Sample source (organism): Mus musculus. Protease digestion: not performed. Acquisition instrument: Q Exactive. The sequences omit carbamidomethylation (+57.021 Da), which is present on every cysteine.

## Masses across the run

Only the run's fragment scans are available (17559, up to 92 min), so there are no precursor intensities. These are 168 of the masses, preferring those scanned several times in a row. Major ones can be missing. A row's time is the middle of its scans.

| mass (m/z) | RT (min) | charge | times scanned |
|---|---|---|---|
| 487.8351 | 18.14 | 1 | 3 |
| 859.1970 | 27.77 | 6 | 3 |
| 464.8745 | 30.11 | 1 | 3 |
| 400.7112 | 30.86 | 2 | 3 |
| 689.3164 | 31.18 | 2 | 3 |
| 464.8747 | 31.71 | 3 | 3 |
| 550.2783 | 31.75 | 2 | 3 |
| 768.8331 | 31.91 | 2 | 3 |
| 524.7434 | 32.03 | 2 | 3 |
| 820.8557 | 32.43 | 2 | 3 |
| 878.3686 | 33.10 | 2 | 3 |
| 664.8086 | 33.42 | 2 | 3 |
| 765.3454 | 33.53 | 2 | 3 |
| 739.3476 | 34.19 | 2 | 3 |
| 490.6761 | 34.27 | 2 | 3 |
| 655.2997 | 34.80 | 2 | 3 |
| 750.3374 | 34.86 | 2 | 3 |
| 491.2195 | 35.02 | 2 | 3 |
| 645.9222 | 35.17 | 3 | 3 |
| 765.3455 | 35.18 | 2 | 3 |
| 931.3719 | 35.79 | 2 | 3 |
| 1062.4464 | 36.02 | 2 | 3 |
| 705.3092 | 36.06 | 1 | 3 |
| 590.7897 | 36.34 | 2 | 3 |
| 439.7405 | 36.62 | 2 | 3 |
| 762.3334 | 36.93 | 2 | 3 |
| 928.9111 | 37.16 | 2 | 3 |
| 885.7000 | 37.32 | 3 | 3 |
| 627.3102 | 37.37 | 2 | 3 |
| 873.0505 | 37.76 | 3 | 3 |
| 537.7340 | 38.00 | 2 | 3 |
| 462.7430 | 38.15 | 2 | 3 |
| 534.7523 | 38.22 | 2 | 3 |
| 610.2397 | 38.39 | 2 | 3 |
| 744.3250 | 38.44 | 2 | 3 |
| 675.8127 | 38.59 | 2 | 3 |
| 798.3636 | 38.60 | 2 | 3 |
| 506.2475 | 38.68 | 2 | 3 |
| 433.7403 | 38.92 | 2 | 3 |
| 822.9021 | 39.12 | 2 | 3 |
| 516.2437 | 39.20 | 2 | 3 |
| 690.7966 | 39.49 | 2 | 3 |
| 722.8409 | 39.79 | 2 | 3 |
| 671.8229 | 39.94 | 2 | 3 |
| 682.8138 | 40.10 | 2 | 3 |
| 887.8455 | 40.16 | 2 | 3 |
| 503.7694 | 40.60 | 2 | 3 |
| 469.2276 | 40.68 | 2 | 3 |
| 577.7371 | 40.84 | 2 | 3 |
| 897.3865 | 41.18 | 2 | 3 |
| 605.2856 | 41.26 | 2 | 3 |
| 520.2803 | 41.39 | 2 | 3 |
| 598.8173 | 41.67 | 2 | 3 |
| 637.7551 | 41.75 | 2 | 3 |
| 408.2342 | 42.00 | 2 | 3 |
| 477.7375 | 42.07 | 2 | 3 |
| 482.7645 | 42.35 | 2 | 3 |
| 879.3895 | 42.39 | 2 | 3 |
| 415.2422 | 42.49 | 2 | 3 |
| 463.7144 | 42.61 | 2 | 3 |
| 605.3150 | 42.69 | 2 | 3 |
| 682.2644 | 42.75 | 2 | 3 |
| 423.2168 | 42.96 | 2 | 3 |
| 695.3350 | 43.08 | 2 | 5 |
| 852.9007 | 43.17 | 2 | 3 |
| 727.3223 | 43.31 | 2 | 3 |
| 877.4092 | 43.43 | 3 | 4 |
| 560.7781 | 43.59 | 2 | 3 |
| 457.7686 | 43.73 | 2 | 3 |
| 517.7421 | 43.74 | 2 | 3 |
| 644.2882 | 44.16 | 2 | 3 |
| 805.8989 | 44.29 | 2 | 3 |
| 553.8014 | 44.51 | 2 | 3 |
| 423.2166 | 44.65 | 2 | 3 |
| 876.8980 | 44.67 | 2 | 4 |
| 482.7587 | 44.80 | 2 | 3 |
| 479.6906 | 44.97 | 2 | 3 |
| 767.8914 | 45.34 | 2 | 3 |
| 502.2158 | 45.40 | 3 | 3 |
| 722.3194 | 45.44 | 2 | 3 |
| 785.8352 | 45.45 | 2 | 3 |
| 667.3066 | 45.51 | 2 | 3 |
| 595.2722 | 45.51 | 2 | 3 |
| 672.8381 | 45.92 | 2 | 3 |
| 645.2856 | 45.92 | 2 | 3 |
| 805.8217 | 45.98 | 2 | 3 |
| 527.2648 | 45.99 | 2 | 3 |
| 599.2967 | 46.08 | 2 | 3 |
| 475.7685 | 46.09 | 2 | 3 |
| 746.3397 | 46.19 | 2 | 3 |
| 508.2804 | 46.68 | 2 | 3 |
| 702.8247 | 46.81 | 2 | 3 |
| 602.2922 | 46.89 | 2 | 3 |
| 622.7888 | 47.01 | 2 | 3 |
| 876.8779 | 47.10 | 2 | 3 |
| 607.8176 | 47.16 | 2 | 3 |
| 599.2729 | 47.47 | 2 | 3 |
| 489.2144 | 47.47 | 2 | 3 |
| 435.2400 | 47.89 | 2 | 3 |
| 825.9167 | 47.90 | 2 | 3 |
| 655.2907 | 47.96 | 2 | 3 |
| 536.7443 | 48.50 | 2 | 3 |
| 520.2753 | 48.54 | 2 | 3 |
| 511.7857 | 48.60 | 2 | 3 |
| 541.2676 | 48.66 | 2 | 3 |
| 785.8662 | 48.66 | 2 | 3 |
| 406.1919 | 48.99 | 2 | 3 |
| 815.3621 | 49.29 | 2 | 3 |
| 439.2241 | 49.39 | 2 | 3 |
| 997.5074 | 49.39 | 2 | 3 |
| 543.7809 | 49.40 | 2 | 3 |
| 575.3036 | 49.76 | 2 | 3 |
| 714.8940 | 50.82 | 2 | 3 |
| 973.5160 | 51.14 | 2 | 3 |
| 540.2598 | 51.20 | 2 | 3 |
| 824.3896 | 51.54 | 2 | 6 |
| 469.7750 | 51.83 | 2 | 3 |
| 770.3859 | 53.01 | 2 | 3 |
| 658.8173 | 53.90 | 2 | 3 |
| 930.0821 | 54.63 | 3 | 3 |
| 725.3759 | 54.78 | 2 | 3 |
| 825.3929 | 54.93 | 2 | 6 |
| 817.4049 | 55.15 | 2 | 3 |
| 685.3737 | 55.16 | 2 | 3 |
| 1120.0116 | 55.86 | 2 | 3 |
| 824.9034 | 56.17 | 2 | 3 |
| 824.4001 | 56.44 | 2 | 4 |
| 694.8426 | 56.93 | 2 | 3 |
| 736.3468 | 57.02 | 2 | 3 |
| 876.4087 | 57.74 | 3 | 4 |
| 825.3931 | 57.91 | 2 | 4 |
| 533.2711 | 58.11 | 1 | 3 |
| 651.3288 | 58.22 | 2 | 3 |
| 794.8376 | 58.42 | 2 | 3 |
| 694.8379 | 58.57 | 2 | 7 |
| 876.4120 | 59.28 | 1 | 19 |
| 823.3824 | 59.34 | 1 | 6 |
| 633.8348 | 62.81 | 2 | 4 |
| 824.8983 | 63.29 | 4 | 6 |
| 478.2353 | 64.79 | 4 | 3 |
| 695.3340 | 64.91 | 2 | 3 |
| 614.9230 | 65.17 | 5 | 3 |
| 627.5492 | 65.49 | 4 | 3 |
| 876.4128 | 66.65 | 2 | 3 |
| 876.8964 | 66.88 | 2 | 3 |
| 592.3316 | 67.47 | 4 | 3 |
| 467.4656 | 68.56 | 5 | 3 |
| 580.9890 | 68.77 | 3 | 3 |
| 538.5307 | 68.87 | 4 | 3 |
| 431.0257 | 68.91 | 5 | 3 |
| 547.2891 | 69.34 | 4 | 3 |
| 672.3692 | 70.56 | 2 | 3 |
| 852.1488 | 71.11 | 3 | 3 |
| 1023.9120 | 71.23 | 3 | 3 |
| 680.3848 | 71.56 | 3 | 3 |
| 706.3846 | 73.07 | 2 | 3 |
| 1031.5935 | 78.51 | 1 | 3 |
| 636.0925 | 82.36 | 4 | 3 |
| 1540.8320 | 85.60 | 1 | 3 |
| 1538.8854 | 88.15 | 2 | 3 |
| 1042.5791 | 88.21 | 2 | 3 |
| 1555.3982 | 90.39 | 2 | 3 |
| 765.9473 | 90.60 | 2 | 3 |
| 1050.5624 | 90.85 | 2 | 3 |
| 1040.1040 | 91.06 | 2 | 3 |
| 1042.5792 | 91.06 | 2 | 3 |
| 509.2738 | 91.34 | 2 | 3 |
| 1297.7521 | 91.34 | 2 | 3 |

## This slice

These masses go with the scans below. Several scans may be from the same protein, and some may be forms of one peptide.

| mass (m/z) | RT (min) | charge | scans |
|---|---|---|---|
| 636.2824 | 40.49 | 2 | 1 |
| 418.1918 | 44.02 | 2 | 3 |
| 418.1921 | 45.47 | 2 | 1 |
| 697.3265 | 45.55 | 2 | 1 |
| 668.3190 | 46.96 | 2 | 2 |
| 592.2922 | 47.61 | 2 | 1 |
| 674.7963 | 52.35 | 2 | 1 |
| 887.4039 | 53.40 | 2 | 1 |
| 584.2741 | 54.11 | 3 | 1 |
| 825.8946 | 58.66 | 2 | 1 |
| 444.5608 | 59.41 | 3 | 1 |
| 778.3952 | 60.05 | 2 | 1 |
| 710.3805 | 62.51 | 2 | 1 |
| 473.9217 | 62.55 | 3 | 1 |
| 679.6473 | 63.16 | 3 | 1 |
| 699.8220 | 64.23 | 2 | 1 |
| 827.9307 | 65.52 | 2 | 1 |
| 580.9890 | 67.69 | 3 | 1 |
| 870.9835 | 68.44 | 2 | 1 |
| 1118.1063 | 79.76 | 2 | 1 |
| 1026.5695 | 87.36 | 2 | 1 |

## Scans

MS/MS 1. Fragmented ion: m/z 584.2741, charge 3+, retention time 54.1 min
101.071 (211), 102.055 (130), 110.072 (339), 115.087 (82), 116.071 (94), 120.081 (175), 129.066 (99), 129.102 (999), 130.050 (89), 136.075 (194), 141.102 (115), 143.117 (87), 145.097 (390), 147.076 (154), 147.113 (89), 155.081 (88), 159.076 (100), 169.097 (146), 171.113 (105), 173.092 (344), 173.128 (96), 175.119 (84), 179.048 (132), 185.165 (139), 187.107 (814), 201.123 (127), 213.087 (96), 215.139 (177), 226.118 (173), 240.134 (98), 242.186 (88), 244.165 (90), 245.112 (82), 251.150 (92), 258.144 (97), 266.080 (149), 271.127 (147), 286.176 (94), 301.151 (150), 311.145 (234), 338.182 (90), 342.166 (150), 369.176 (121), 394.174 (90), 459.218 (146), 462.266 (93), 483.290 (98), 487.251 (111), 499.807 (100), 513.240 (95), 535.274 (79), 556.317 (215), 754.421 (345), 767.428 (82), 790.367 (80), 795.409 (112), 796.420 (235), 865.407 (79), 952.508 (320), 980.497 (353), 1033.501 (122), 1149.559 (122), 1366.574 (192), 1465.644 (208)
Interpreted peaks: 101.07 immonium Q, 102.06 immonium E, 145.10 a2, 155.08 b2-H2O, 173.09 b2, 179.05 y1, 266.08 y2, 286.18 b3, 394.17 y3, 865.41 y7, 1366.57 y11, 1465.64 y12
Assignment: TALVDQEEKEDVKSC, high
Source protein: ATP synthase peripheral stalk subunit d, mitochondrial (Atp5pd, Q9DCX2)

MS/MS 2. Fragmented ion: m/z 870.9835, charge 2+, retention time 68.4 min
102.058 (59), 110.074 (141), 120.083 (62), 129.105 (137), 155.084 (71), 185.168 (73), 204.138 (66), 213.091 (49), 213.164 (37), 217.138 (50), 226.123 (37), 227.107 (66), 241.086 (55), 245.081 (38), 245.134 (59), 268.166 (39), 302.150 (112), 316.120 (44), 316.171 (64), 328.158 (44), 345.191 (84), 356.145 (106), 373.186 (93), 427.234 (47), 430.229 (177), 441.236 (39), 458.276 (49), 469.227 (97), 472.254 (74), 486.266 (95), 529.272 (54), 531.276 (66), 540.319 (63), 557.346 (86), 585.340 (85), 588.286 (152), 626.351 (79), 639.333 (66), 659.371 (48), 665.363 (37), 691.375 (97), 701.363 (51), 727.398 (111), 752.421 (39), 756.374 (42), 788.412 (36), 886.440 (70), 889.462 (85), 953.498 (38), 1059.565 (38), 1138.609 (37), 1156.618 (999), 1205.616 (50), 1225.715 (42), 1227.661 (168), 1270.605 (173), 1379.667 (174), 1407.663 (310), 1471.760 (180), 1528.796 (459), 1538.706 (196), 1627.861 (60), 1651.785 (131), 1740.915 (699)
Interpreted peaks: 268.17 PGI internal, 302.15 GPF internal, 373.19 GPFA internal, 430.23 y4, 531.28 y5, 557.35 a6, 585.34 b6, 626.35 PGITEK internal, 659.37 y6, 788.41 y7, 889.46 y8, 1059.57 y10, 1138.61 y11-H2O, 1156.62 y11, 1227.66 y12, 1528.80 y15, 1627.86 y16
Assignment: LVGPFAPGITEKTPEGK, high
Source protein: Perilipin-3 (Plin3, Q9DBG5)

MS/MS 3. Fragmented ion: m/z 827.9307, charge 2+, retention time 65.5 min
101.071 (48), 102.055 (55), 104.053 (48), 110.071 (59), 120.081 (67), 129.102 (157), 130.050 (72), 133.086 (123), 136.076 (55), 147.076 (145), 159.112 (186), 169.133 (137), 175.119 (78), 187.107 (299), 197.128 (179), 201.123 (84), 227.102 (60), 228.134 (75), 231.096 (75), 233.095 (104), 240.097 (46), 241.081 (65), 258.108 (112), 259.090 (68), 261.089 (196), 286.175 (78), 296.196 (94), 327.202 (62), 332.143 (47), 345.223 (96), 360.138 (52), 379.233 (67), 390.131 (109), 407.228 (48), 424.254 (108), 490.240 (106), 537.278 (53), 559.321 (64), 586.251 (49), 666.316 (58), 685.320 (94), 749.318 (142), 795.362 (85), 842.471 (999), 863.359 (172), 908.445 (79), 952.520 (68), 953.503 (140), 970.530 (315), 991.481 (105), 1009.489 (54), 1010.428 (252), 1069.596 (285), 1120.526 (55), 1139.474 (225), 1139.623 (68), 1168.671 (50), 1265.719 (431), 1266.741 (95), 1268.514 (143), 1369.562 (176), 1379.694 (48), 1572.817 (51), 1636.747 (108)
Interpreted peaks: 101.07 immonium Q, 102.06 immonium E, 104.05 immonium M, 233.10 a2, 261.09 b2, 286.18 SVV internal, 296.20 PVV internal, 327.20 VVQ internal, 345.22 y3, 390.13 b3, 424.25 PVVQ internal, 559.32 y5, 586.25 b5, 685.32 b6, 795.36 b7-H2O, 842.47 y8, 952.52 y9-H2O, 953.50 y9-NH3, 970.53 y9, 1069.60 y10, 1168.67 y11, 1265.72 y12
Assignment: MEEPVVQPSVVDRVA, high
Source protein: Perilipin-3 (Plin3, Q9DBG5)

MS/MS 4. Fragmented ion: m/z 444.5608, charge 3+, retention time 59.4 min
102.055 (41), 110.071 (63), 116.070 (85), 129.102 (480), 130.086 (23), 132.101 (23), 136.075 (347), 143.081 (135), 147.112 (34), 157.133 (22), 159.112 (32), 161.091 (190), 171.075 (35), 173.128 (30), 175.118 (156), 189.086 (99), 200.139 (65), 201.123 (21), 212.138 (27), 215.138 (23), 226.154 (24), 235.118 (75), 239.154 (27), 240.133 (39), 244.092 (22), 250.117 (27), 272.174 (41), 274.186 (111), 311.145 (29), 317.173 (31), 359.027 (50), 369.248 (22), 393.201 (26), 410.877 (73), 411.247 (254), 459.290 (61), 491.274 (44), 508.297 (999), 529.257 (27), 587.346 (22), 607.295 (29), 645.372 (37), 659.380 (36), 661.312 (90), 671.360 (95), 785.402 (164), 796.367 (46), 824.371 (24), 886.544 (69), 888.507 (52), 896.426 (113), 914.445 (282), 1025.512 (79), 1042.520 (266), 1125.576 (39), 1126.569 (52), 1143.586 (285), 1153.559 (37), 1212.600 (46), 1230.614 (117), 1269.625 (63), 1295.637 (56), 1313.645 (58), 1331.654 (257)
Interpreted peaks: 102.06 immonium E, 110.07 immonium H, 136.08 immonium Y, 161.09 a2, 171.08 b2-H2O, 175.12 y1, 189.09 b2, 235.12 PH internal, 244.09 EN internal, 274.19 y2, 393.20 y6²⁺, 410.88 y10³⁺, 411.25 y3, 491.27 y4-NH3, 508.30 y4, 529.26 b5-H2O, 607.30 y10-NH3²⁺, 661.31 b6, 671.36 y5, 785.40 y6, 824.37 b7, 896.43 y7-H2O, 914.45 y7, 1025.51 y8-NH3, 1125.58 y9-H2O, 1126.57 y9-NH3, 1143.59 y9, 1212.60 y10-H2O, 1230.61 y10
Assignment: TSTKENYPHVR, high
Source protein: Perilipin-3 (Plin3, Q9DBG5)

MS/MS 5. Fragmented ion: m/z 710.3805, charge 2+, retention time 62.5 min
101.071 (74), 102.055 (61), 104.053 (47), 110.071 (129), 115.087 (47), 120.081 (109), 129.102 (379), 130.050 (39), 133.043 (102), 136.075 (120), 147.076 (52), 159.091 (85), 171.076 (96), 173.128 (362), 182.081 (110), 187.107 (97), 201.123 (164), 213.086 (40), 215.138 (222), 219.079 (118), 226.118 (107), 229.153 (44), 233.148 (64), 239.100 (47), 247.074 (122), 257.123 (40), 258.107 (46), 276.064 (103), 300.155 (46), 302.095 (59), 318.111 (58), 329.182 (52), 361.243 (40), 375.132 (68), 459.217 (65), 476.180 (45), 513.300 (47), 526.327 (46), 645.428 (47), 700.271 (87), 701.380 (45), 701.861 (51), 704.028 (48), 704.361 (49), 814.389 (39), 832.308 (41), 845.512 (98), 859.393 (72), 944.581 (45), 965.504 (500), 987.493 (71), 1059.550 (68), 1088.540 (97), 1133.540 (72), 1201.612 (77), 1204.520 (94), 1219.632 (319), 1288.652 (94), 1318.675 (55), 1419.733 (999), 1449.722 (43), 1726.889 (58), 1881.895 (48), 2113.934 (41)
Interpreted peaks: 102.06 immonium E, 133.04 immonium C(cam), 173.13 a2, 201.12 b2, 215.14 y2-H2O, 233.15 y2, 300.16 VAE internal, 329.18 AEK internal, 361.24 y3, 375.13 VCD internal, 476.18 b4, 645.43 y6, 701.86 precursor-NH3²⁺, 845.51 y8, 944.58 y9, 1201.61 y11-H2O, 1219.63 y11, 1288.65 b12
Assignment: TVCDVAEKGVKTL, high
Source protein: Perilipin-3 (Plin3, Q9DBG5)

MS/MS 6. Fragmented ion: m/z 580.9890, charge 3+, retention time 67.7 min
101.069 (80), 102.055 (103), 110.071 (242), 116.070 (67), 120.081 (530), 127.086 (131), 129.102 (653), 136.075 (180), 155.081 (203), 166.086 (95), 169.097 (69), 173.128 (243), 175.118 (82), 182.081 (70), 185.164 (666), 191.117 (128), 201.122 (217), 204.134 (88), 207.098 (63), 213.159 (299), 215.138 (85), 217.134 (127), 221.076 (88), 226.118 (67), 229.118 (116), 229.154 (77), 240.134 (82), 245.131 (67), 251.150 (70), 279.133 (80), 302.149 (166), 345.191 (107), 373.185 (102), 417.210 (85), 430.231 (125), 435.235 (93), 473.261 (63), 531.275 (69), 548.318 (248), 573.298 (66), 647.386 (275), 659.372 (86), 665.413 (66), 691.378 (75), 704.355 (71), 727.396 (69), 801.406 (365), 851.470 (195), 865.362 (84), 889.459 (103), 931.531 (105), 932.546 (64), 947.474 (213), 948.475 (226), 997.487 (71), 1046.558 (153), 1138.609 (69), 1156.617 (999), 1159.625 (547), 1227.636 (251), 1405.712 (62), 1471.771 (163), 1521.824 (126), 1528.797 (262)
The same neutral mass as scan 2, at another charge. The peaks in common include that scan's y4, y5, y6, y8, y11 and y15.
Interpreted peaks: 102.06 immonium E, 120.08 immonium F, 129.10 y1-H2O, 185.16 a2, 204.13 y2, 213.16 b2, 226.12 APG internal, 302.15 GPF internal, 373.19 GPFA internal, 430.23 y4, 531.28 y5, 659.37 y6, 889.46 y8, 1138.61 y11-H2O, 1156.62 y11, 1471.77 y14, 1528.80 y15
Assignment: LVGPFAPGITEKTPEGK, high
Source protein: Perilipin-3 (Plin3, Q9DBG5)

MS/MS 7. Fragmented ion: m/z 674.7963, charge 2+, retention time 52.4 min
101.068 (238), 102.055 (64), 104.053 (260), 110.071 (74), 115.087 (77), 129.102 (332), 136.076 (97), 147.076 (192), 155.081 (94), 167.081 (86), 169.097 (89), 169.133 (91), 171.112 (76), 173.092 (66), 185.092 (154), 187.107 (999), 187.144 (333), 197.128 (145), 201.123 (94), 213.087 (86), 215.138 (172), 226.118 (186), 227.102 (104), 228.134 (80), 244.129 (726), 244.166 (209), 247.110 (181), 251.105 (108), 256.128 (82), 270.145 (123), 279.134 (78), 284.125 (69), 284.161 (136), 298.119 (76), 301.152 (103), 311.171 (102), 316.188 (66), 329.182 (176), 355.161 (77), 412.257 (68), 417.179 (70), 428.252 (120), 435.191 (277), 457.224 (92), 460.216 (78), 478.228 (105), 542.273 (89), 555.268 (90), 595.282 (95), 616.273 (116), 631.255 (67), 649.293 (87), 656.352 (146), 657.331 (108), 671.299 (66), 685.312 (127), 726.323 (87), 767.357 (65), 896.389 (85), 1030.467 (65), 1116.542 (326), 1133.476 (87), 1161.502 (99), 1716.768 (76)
Interpreted peaks: 102.06 y1-H2O, 104.05 immonium M, 251.11 y2, 417.18 y4-H2O, 435.19 y4, 896.39 b10-H2O
Assignment: TSPASGGPQMPSMT, low
Source protein: SEC24 homolog C, COPII coat complex component (Sec24c, G3X972), if the peptide is right

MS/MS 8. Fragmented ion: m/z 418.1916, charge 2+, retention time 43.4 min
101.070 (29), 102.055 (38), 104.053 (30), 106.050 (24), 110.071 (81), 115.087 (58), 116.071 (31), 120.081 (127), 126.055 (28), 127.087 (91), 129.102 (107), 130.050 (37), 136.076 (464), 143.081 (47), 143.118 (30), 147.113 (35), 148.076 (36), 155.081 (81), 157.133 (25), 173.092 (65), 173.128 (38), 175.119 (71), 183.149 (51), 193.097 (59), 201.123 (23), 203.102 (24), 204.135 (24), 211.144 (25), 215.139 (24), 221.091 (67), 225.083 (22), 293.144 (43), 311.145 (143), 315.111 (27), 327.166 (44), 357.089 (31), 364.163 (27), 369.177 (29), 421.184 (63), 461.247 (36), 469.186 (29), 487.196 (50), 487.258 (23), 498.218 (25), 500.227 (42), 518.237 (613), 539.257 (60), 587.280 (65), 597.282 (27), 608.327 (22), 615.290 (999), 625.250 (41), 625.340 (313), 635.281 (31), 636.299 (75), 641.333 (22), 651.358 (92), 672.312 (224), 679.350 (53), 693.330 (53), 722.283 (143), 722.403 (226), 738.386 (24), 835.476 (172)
Interpreted peaks: 127.09 GP-CO internal, 129.10 y1-H2O, 136.08 immonium Y, 147.11 y1, 155.08 GP internal, 193.10 a2, 204.14 y2, 221.09 b2, 315.11 PGC internal, 364.16 y3, 421.18 y4, 469.19 PPGCG internal, 518.24 y5, 615.29 y6, 672.31 y7
Assignment: YGPPGCGK, high
Source protein: Transitional endoplasmic reticulum ATPase (Vcp, Q01853) (or a close relative)

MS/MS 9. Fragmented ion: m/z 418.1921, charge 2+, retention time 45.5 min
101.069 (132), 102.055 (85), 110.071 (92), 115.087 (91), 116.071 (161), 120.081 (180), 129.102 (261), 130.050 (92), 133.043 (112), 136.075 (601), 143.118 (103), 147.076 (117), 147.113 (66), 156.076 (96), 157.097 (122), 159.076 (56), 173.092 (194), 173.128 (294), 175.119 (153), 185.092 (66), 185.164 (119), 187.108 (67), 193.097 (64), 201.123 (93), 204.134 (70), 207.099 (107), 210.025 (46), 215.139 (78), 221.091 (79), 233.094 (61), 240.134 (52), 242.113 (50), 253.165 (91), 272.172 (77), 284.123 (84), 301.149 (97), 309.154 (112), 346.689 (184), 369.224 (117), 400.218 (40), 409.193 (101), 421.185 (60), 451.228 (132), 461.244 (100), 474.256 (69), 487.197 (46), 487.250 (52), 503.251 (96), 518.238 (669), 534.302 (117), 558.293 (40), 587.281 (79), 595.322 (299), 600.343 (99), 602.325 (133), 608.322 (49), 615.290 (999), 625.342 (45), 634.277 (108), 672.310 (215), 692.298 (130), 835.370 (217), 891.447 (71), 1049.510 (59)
The same precursor as scan 8, but 2 min later. Recurring here: that scan's b2, y1, y2, y4, y5, y6 and y7.
Interpreted peaks: 129.10 y1-H2O, 133.04 immonium C(cam), 136.08 immonium Y, 147.11 y1, 187.11 y2-NH3, 193.10 a2, 204.13 y2, 221.09 b2, 309.15 GPPG internal, 421.19 y4, 518.24 y5, 615.29 y6, 672.31 y7, 835.37 precursor
Assignment: YGPPGCGK, high
Source protein: Transitional endoplasmic reticulum ATPase (Vcp, Q01853) (or a close relative)

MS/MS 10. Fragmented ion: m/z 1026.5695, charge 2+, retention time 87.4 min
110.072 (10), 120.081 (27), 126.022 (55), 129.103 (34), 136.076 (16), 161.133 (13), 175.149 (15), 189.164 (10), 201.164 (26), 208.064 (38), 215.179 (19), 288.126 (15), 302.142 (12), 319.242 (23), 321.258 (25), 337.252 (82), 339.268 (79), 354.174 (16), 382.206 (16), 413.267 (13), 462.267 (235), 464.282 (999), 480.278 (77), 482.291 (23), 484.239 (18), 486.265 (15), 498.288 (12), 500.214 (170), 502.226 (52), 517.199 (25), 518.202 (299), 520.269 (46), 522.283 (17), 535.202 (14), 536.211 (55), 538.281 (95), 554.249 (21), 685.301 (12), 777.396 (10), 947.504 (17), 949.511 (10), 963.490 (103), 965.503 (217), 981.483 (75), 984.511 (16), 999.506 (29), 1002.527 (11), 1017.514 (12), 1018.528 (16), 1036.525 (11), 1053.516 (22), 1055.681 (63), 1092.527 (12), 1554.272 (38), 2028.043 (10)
Interpreted peaks: no ion series assigned
Assignment: none found

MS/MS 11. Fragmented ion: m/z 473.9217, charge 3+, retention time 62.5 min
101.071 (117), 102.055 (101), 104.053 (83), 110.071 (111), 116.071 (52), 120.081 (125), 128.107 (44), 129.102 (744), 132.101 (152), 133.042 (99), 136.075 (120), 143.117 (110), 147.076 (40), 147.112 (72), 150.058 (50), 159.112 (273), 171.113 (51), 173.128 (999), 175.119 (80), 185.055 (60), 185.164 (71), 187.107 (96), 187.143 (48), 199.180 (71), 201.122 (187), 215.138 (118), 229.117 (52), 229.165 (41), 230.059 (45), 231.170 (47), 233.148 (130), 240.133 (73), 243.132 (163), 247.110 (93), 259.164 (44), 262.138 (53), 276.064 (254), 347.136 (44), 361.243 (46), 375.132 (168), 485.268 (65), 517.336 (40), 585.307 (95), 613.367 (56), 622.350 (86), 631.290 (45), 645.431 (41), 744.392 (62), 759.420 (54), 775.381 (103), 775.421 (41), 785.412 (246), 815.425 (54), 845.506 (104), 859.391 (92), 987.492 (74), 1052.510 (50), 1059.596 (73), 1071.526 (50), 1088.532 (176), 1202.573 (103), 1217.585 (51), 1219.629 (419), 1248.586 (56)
The same neutral mass as scan 5, in a different charge state and at about the same time. The peaks in common include scan 5's b2, y2, y3, y6, y8 and y11.
Interpreted peaks: 102.06 immonium E, 132.10 y1, 133.04 immonium C(cam), 173.13 a2, 201.12 b2, 215.14 y2-H2O, 233.15 y2, 361.24 y3, 375.13 VCD internal, 517.34 y5, 645.43 y6, 845.51 y8, 1059.60 y10, 1219.63 y11
Assignment: TVCDVAEKGVKTL, high
Source protein: Perilipin-3 (Plin3, Q9DBG5)

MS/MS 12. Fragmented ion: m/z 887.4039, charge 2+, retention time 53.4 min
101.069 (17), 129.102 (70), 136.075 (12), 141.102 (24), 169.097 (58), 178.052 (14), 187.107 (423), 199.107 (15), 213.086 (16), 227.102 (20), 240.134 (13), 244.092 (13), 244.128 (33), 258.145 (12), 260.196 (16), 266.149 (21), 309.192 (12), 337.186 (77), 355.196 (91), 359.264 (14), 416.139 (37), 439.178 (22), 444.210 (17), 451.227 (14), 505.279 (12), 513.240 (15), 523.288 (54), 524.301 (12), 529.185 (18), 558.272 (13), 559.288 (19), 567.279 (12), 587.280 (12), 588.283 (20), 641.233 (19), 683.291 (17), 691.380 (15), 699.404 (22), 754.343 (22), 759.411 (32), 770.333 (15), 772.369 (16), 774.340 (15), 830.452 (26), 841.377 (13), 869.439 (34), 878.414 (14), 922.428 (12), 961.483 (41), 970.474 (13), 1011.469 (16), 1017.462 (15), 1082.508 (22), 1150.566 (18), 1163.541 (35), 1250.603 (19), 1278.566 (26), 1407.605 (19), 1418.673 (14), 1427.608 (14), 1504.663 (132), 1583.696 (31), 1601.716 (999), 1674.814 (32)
Interpreted peaks: 101.07 immonium Q, 199.11 TP internal, 227.10 PE internal, 439.18 PPED internal, 559.29 y4, 759.41 y6, 830.45 y7, 961.48 y8, 1163.54 y10, 1278.57 y11, 1407.61 y12, 1504.66 y13, 1583.70 y14-H2O, 1601.72 y14
Assignment: ATPPEDSDMASLQQQR, high
Source protein: Perilipin-3 (Plin3, Q9DBG5)

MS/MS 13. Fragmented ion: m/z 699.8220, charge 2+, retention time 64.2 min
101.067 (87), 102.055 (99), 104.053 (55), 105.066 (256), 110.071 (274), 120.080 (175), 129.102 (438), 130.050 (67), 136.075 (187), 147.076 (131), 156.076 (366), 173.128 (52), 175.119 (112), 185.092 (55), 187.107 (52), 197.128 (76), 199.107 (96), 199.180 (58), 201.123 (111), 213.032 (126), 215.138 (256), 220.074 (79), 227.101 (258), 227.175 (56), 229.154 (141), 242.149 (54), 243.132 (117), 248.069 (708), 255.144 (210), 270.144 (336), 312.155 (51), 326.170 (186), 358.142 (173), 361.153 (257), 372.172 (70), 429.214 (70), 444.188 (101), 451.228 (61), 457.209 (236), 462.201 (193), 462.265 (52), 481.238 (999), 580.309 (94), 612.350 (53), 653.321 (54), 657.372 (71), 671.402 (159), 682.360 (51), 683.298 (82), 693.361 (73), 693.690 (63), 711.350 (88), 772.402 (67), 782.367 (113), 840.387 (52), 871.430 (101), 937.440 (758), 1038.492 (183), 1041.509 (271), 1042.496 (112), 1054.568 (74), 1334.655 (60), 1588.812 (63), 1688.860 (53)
Interpreted peaks: 102.06 immonium E, 104.05 immonium M, 110.07 immonium H, 156.08 y1, 197.13 VP internal, 199.11 TP internal, 215.14 LT internal, 220.07 a2, 227.10 PE internal, 248.07 b2, 255.14 y2, 326.17 VPE internal, 358.14 PEM internal, 361.15 b3, 444.19 b4-H2O, 457.21 PEMV internal, 462.20 b4, 481.24 y4, 580.31 y5, 711.35 y6, 840.39 y7, 937.44 y8, 1038.49 y9
Assignment: SCLTPEMVPEVH, high
Source protein: D-glutamate cyclase, mitochondrial (Dglucy, Q8BH86)

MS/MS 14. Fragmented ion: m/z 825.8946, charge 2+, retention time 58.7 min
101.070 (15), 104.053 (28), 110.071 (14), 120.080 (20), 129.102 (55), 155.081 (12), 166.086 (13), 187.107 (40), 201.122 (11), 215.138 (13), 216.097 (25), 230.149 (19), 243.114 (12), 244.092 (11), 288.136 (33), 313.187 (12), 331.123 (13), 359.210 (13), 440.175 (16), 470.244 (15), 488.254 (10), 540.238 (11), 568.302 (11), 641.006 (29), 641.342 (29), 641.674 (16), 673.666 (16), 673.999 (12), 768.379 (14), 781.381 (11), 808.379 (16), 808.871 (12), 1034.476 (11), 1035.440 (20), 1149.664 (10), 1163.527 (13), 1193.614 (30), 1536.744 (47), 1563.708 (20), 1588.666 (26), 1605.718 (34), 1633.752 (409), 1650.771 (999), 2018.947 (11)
Interpreted peaks: 101.07 immonium Q, 104.05 immonium M, 120.08 immonium F, 129.10 a2, 166.09 y1, 288.14 b3, 470.24 b5-H2O, 488.25 b5, 1035.44 y9, 1163.53 y10, 1650.77 precursor
Assignment: VGMVTKPANEQSQDF, fairly high
Source protein: CCR4-NOT transcription complex subunit 2 (Cnot2, Q8C5L3)

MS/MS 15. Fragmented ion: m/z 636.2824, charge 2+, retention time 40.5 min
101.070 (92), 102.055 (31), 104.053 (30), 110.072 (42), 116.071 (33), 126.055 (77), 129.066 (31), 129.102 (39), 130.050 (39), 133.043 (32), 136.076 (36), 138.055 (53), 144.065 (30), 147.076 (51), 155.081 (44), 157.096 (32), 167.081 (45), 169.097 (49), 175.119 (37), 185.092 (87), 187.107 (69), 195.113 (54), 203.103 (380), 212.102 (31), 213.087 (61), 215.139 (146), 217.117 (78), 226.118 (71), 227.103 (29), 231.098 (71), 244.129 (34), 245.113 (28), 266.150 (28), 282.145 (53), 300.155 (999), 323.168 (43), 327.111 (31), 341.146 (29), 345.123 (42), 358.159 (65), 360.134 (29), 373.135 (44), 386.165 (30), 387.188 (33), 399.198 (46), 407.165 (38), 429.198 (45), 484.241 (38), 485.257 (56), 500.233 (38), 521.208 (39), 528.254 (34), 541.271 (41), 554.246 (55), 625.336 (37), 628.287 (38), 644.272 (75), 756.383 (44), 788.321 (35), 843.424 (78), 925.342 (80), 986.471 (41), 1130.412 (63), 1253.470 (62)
Interpreted peaks: 101.07 immonium Q, 102.06 immonium E, 133.04 immonium C(cam), 185.09 y2-H2O, 195.11 PP internal, 203.10 y2, 215.14 a2, 282.15 y3-H2O, 300.16 y3, 327.11 CPS-H2O internal, 345.12 CPS internal, 358.16 b3, 360.13 AQC internal, 386.17 DAAQ internal, 387.19 y4, 429.20 b4, 484.24 y5, 500.23 b5, 628.29 b6, 644.27 y6, 788.32 b7
Assignment: LEDAAQCPSPPS, high
Source protein: UDP-glucuronosyltransferase 1A7 (Ugt1a7, Q6ZQM8)

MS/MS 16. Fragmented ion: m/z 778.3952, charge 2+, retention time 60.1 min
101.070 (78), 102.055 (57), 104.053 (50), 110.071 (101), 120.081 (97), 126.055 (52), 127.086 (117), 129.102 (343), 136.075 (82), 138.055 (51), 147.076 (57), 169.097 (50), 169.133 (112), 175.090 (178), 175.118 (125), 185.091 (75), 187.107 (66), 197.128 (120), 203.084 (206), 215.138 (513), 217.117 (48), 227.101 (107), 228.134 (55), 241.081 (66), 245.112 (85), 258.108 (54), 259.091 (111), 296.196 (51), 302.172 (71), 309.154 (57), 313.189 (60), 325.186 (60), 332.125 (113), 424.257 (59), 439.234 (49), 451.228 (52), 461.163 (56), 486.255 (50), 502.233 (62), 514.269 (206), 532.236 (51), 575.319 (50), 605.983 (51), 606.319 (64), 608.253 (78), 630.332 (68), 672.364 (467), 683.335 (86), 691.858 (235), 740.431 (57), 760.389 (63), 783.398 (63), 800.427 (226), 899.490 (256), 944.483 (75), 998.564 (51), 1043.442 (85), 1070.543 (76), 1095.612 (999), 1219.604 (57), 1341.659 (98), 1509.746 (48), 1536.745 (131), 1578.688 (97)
Interpreted peaks: 101.07 immonium Q, 102.06 immonium E, 104.05 immonium M, 175.09 a2, 175.12 y1, 203.08 b2, 296.20 PVV internal, 325.19 VQP internal, 332.13 b3, 424.26 PVVQ internal, 461.16 b4, 575.32 y5, 672.36 y6, 783.40 y7-NH3, 800.43 y7, 899.49 y8, 998.56 y9, 1095.61 y10
Assignment: AMEEPVVQPSVVDR, high
Source protein: Perilipin-3 (Plin3, Q9DBG5)

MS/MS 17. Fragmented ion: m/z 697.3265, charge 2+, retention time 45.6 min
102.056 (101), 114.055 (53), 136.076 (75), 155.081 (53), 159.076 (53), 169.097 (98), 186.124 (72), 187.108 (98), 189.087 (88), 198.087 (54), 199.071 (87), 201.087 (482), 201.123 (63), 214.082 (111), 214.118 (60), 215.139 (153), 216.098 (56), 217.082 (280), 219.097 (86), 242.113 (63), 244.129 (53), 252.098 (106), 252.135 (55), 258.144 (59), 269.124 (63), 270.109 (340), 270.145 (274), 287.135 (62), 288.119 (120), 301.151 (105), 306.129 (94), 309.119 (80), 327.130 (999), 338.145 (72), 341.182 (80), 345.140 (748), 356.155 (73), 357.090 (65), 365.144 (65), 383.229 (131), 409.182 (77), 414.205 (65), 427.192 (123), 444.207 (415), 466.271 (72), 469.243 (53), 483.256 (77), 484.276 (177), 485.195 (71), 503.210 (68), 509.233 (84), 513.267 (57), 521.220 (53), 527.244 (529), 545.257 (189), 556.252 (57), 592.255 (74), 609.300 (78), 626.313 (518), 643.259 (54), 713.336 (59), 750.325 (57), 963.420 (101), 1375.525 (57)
Interpreted peaks: 102.06 immonium E, 114.06 b1, 159.08 SA internal, 169.10 VS-H2O internal, 187.11 VS internal, 189.09 SE-CO internal, 198.09 AGS-H2O internal, 199.07 SE-H2O internal, 201.09 b2, 201.12 VT internal, 216.10 AGS internal, 217.08 SE internal, 219.10 y2, 244.13 SGV internal, 258.14 GVT internal, 270.11 b3-H2O, 287.14 SAAG internal, 288.12 b3, 306.13 y3, 327.13 b4-H2O, 345.14 b4, 444.21 b5, 503.21 y6-H2O, 521.22 y6, 527.24 b6-H2O, 545.26 b6, 592.26 y7, 626.31 b7-H2O, 750.33 y9
Assignment: [Acetyl]-ASSGVTVSAAGSASEA, high
Source protein: Mitochondrial import receptor subunit TOM6 homolog (Tomm6, Q9CQN3)

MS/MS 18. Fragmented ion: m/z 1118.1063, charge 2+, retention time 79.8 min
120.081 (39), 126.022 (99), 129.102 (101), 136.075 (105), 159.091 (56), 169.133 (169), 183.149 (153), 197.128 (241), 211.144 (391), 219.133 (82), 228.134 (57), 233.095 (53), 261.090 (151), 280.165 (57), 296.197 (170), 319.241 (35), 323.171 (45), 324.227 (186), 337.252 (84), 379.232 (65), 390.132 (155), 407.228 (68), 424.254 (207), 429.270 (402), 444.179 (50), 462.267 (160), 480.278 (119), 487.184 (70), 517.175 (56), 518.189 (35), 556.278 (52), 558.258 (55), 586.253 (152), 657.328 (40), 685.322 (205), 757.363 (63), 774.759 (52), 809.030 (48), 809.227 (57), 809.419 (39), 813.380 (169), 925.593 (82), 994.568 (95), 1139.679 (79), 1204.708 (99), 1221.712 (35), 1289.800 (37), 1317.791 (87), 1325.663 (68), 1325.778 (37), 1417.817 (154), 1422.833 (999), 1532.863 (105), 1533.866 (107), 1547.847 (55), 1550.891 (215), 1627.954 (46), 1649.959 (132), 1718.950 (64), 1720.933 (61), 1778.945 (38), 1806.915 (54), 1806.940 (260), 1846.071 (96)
Compared with scan 3, the neutral mass is about 580.35 Da heavier. The peaks in common include scan 3's b2, b3, b5 and b6. Shifted by that mass: that scan's y5 to 1139.68 (y11 here), y8 to 1422.83 (y14 here), y9 to 1550.89 (y15 here), y10 to 1649.96 (y16 here), y12 to 1846.07 (y18 here).
Interpreted peaks: 169.13 PV-CO internal, 183.15 LP-CO internal, 197.13 PV internal, 211.14 LP internal, 219.13 y2, 228.13 VQ internal, 233.10 a2, 261.09 b2, 296.20 PVV internal, 324.23 LPL internal, 390.13 b3, 424.25 PVVQ internal, 429.27 y4, 487.18 b4, 558.26 a5, 586.25 b5, 657.33 a6, 685.32 b6, 813.38 b7, 1139.68 y11, 1221.71 y12-NH3, 1325.78 y13, 1422.83 y14, 1532.86 y15-H2O, 1533.87 y15-NH3, 1550.89 y15, 1649.96 y16, 1778.95 a17, 1806.94 b17, 1846.07 y18
Assignment: MEEPVVQPSVVDRVAGLPLIS, high
Source protein: Perilipin-3 (Plin3, Q9DBG5)

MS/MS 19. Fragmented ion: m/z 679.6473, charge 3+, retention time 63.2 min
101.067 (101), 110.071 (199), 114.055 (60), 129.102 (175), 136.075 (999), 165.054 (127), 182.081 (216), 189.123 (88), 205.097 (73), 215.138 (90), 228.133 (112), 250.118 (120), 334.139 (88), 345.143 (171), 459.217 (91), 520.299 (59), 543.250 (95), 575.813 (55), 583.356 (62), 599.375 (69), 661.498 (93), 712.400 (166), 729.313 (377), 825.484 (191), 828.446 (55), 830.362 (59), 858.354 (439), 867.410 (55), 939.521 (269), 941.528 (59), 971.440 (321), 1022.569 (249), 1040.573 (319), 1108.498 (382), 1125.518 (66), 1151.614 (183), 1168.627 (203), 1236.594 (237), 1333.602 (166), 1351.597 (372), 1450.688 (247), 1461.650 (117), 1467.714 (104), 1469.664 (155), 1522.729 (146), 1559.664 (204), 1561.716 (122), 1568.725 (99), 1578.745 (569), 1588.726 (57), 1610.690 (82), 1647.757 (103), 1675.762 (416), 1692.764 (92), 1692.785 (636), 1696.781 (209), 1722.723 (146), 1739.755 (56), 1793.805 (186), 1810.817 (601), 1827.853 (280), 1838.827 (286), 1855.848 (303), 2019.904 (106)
Interpreted peaks: 110.07 immonium H, 114.06 b1, 136.08 immonium Y, 182.08 y1, 228.13 VQ internal, 345.14 y2, 543.25 b5, 729.31 b7, 830.36 a8, 858.35 b8, 971.44 b9, 1108.50 b10, 1236.59 b11, 1333.60 b12-H2O, 1450.69 b13, 1561.72 b14-NH3, 1578.75 b14, 1675.76 b15-NH3, 1692.79 b15, 1827.85 a16, 1838.83 b16-NH3, 1855.85 b16
Assignment: [Acetyl]-AASRDADEIHKDVQNYY, high
Source protein: Arsenite methyltransferase (As3mt, Q91WU5)

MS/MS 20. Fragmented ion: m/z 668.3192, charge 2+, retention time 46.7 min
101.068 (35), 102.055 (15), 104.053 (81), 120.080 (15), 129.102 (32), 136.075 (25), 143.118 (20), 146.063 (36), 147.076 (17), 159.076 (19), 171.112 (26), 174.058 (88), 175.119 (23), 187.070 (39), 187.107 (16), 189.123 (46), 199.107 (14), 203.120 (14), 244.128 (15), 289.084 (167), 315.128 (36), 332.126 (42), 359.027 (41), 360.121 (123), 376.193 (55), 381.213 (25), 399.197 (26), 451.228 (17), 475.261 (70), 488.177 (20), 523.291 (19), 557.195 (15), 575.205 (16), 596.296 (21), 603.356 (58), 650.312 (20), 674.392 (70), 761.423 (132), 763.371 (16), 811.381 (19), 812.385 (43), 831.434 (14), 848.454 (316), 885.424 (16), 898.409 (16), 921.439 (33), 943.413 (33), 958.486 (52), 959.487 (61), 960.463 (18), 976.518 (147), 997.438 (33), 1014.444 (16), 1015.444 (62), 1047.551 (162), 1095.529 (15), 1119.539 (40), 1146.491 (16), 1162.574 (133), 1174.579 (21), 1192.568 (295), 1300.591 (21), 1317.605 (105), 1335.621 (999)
Interpreted peaks: 104.05 immonium M, 146.06 a1, 159.08 SA internal, 174.06 b1, 175.12 y1, 187.07 DA internal, 289.08 b2, 315.13 DAQ internal, 332.13 a3, 360.12 b3, 376.19 y3, 381.21 y7²⁺, 475.26 y4, 488.18 b4, 557.20 b5-H2O, 575.21 b5, 603.36 y5, 674.39 y6, 761.42 y7, 831.43 y8-NH3, 848.45 y8, 943.41 b9-NH3, 959.49 y9-NH3, 976.52 y9, 1047.55 y10, 1162.57 y11, 1335.62 precursor
Assignment: [Acetyl]-MDAQSSAKVNSR, high
Source protein: Choline-phosphate cytidylyltransferase A (Pcyt1a, P49586)

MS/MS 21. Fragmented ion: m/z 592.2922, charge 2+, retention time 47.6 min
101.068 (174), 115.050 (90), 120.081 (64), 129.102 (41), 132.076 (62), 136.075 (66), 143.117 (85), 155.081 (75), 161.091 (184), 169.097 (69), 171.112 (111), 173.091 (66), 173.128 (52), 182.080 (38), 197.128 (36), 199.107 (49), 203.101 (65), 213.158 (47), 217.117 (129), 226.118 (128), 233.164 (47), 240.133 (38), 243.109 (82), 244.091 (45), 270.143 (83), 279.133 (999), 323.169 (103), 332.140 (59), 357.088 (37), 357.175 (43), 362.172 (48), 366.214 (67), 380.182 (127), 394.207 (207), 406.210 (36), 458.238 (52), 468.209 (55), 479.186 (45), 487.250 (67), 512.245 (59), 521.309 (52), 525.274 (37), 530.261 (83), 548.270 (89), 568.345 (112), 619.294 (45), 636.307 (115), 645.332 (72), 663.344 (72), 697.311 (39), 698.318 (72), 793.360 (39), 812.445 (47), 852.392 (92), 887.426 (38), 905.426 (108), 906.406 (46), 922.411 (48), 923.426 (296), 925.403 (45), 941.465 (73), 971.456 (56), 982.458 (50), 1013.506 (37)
Interpreted peaks: 115.05 b2, 136.08 immonium Y, 182.08 y1, 226.12 GPA internal, 240.13 PAA internal, 243.11 b3, 270.14 PAT internal, 279.13 y2, 323.17 PGPA internal, 362.17 y3-H2O, 380.18 y3, 394.21 PGPAA internal, 530.26 y5-H2O, 548.27 y5, 636.31 b8, 887.43 b11-H2O, 941.47 y10
Assignment: GGQPGPAAPATPY, high
Source protein: SEC24 homolog C, COPII coat complex component (Sec24c, G3X972)

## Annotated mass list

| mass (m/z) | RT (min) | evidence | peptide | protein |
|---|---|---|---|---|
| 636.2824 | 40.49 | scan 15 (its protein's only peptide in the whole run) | LEDAAQCPSPPS | Ugt1a7 (rests on one peptide) |
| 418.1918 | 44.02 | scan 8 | YGPPGCGK | Vcp (or a close relative) |
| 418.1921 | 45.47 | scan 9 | YGPPGCGK | Vcp (or a close relative) |
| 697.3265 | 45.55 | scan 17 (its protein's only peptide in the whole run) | [Acetyl]-ASSGVTVSAAGSASEA | Tomm6 (rests on one peptide) |
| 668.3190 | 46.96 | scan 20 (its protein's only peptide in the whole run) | [Acetyl]-MDAQSSAKVNSR | Pcyt1a (rests on one peptide) |
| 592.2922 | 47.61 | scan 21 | GGQPGPAAPATPY | Sec24c |
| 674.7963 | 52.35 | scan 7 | TSPASGGPQMPSMT (uncertain) | Sec24c, if the peptide is right |
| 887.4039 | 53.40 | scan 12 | ATPPEDSDMASLQQQR | Plin3 |
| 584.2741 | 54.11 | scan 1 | TALVDQEEKEDVKSC | Atp5pd |
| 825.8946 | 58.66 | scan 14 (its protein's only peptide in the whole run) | VGMVTKPANEQSQDF | Cnot2 (rests on one peptide) |
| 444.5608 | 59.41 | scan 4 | TSTKENYPHVR | Plin3 |
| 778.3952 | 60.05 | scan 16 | AMEEPVVQPSVVDR | Plin3 |
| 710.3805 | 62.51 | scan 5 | TVCDVAEKGVKTL | Plin3 |
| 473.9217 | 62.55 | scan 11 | TVCDVAEKGVKTL | Plin3 |
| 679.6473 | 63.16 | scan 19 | [Acetyl]-AASRDADEIHKDVQNYY | As3mt |
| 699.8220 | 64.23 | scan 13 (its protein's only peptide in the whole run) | SCLTPEMVPEVH | Dglucy (rests on one peptide) |
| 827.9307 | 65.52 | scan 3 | MEEPVVQPSVVDRVA | Plin3 |
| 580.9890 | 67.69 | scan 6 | LVGPFAPGITEKTPEGK | Plin3 |
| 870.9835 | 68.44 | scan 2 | LVGPFAPGITEKTPEGK | Plin3 |
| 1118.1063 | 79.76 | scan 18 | MEEPVVQPSVVDRVAGLPLIS | Plin3 |
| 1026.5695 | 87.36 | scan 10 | unlabelled | - |

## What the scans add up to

- Scans 2, 3, 4, 5, 6, 11, 12, 16 and 18: 7 peptides of Perilipin-3 (Plin3, Q9DBG5). These scans cover residues 15-36, 47-70, 219-234 and 421-437 of its 437 residues.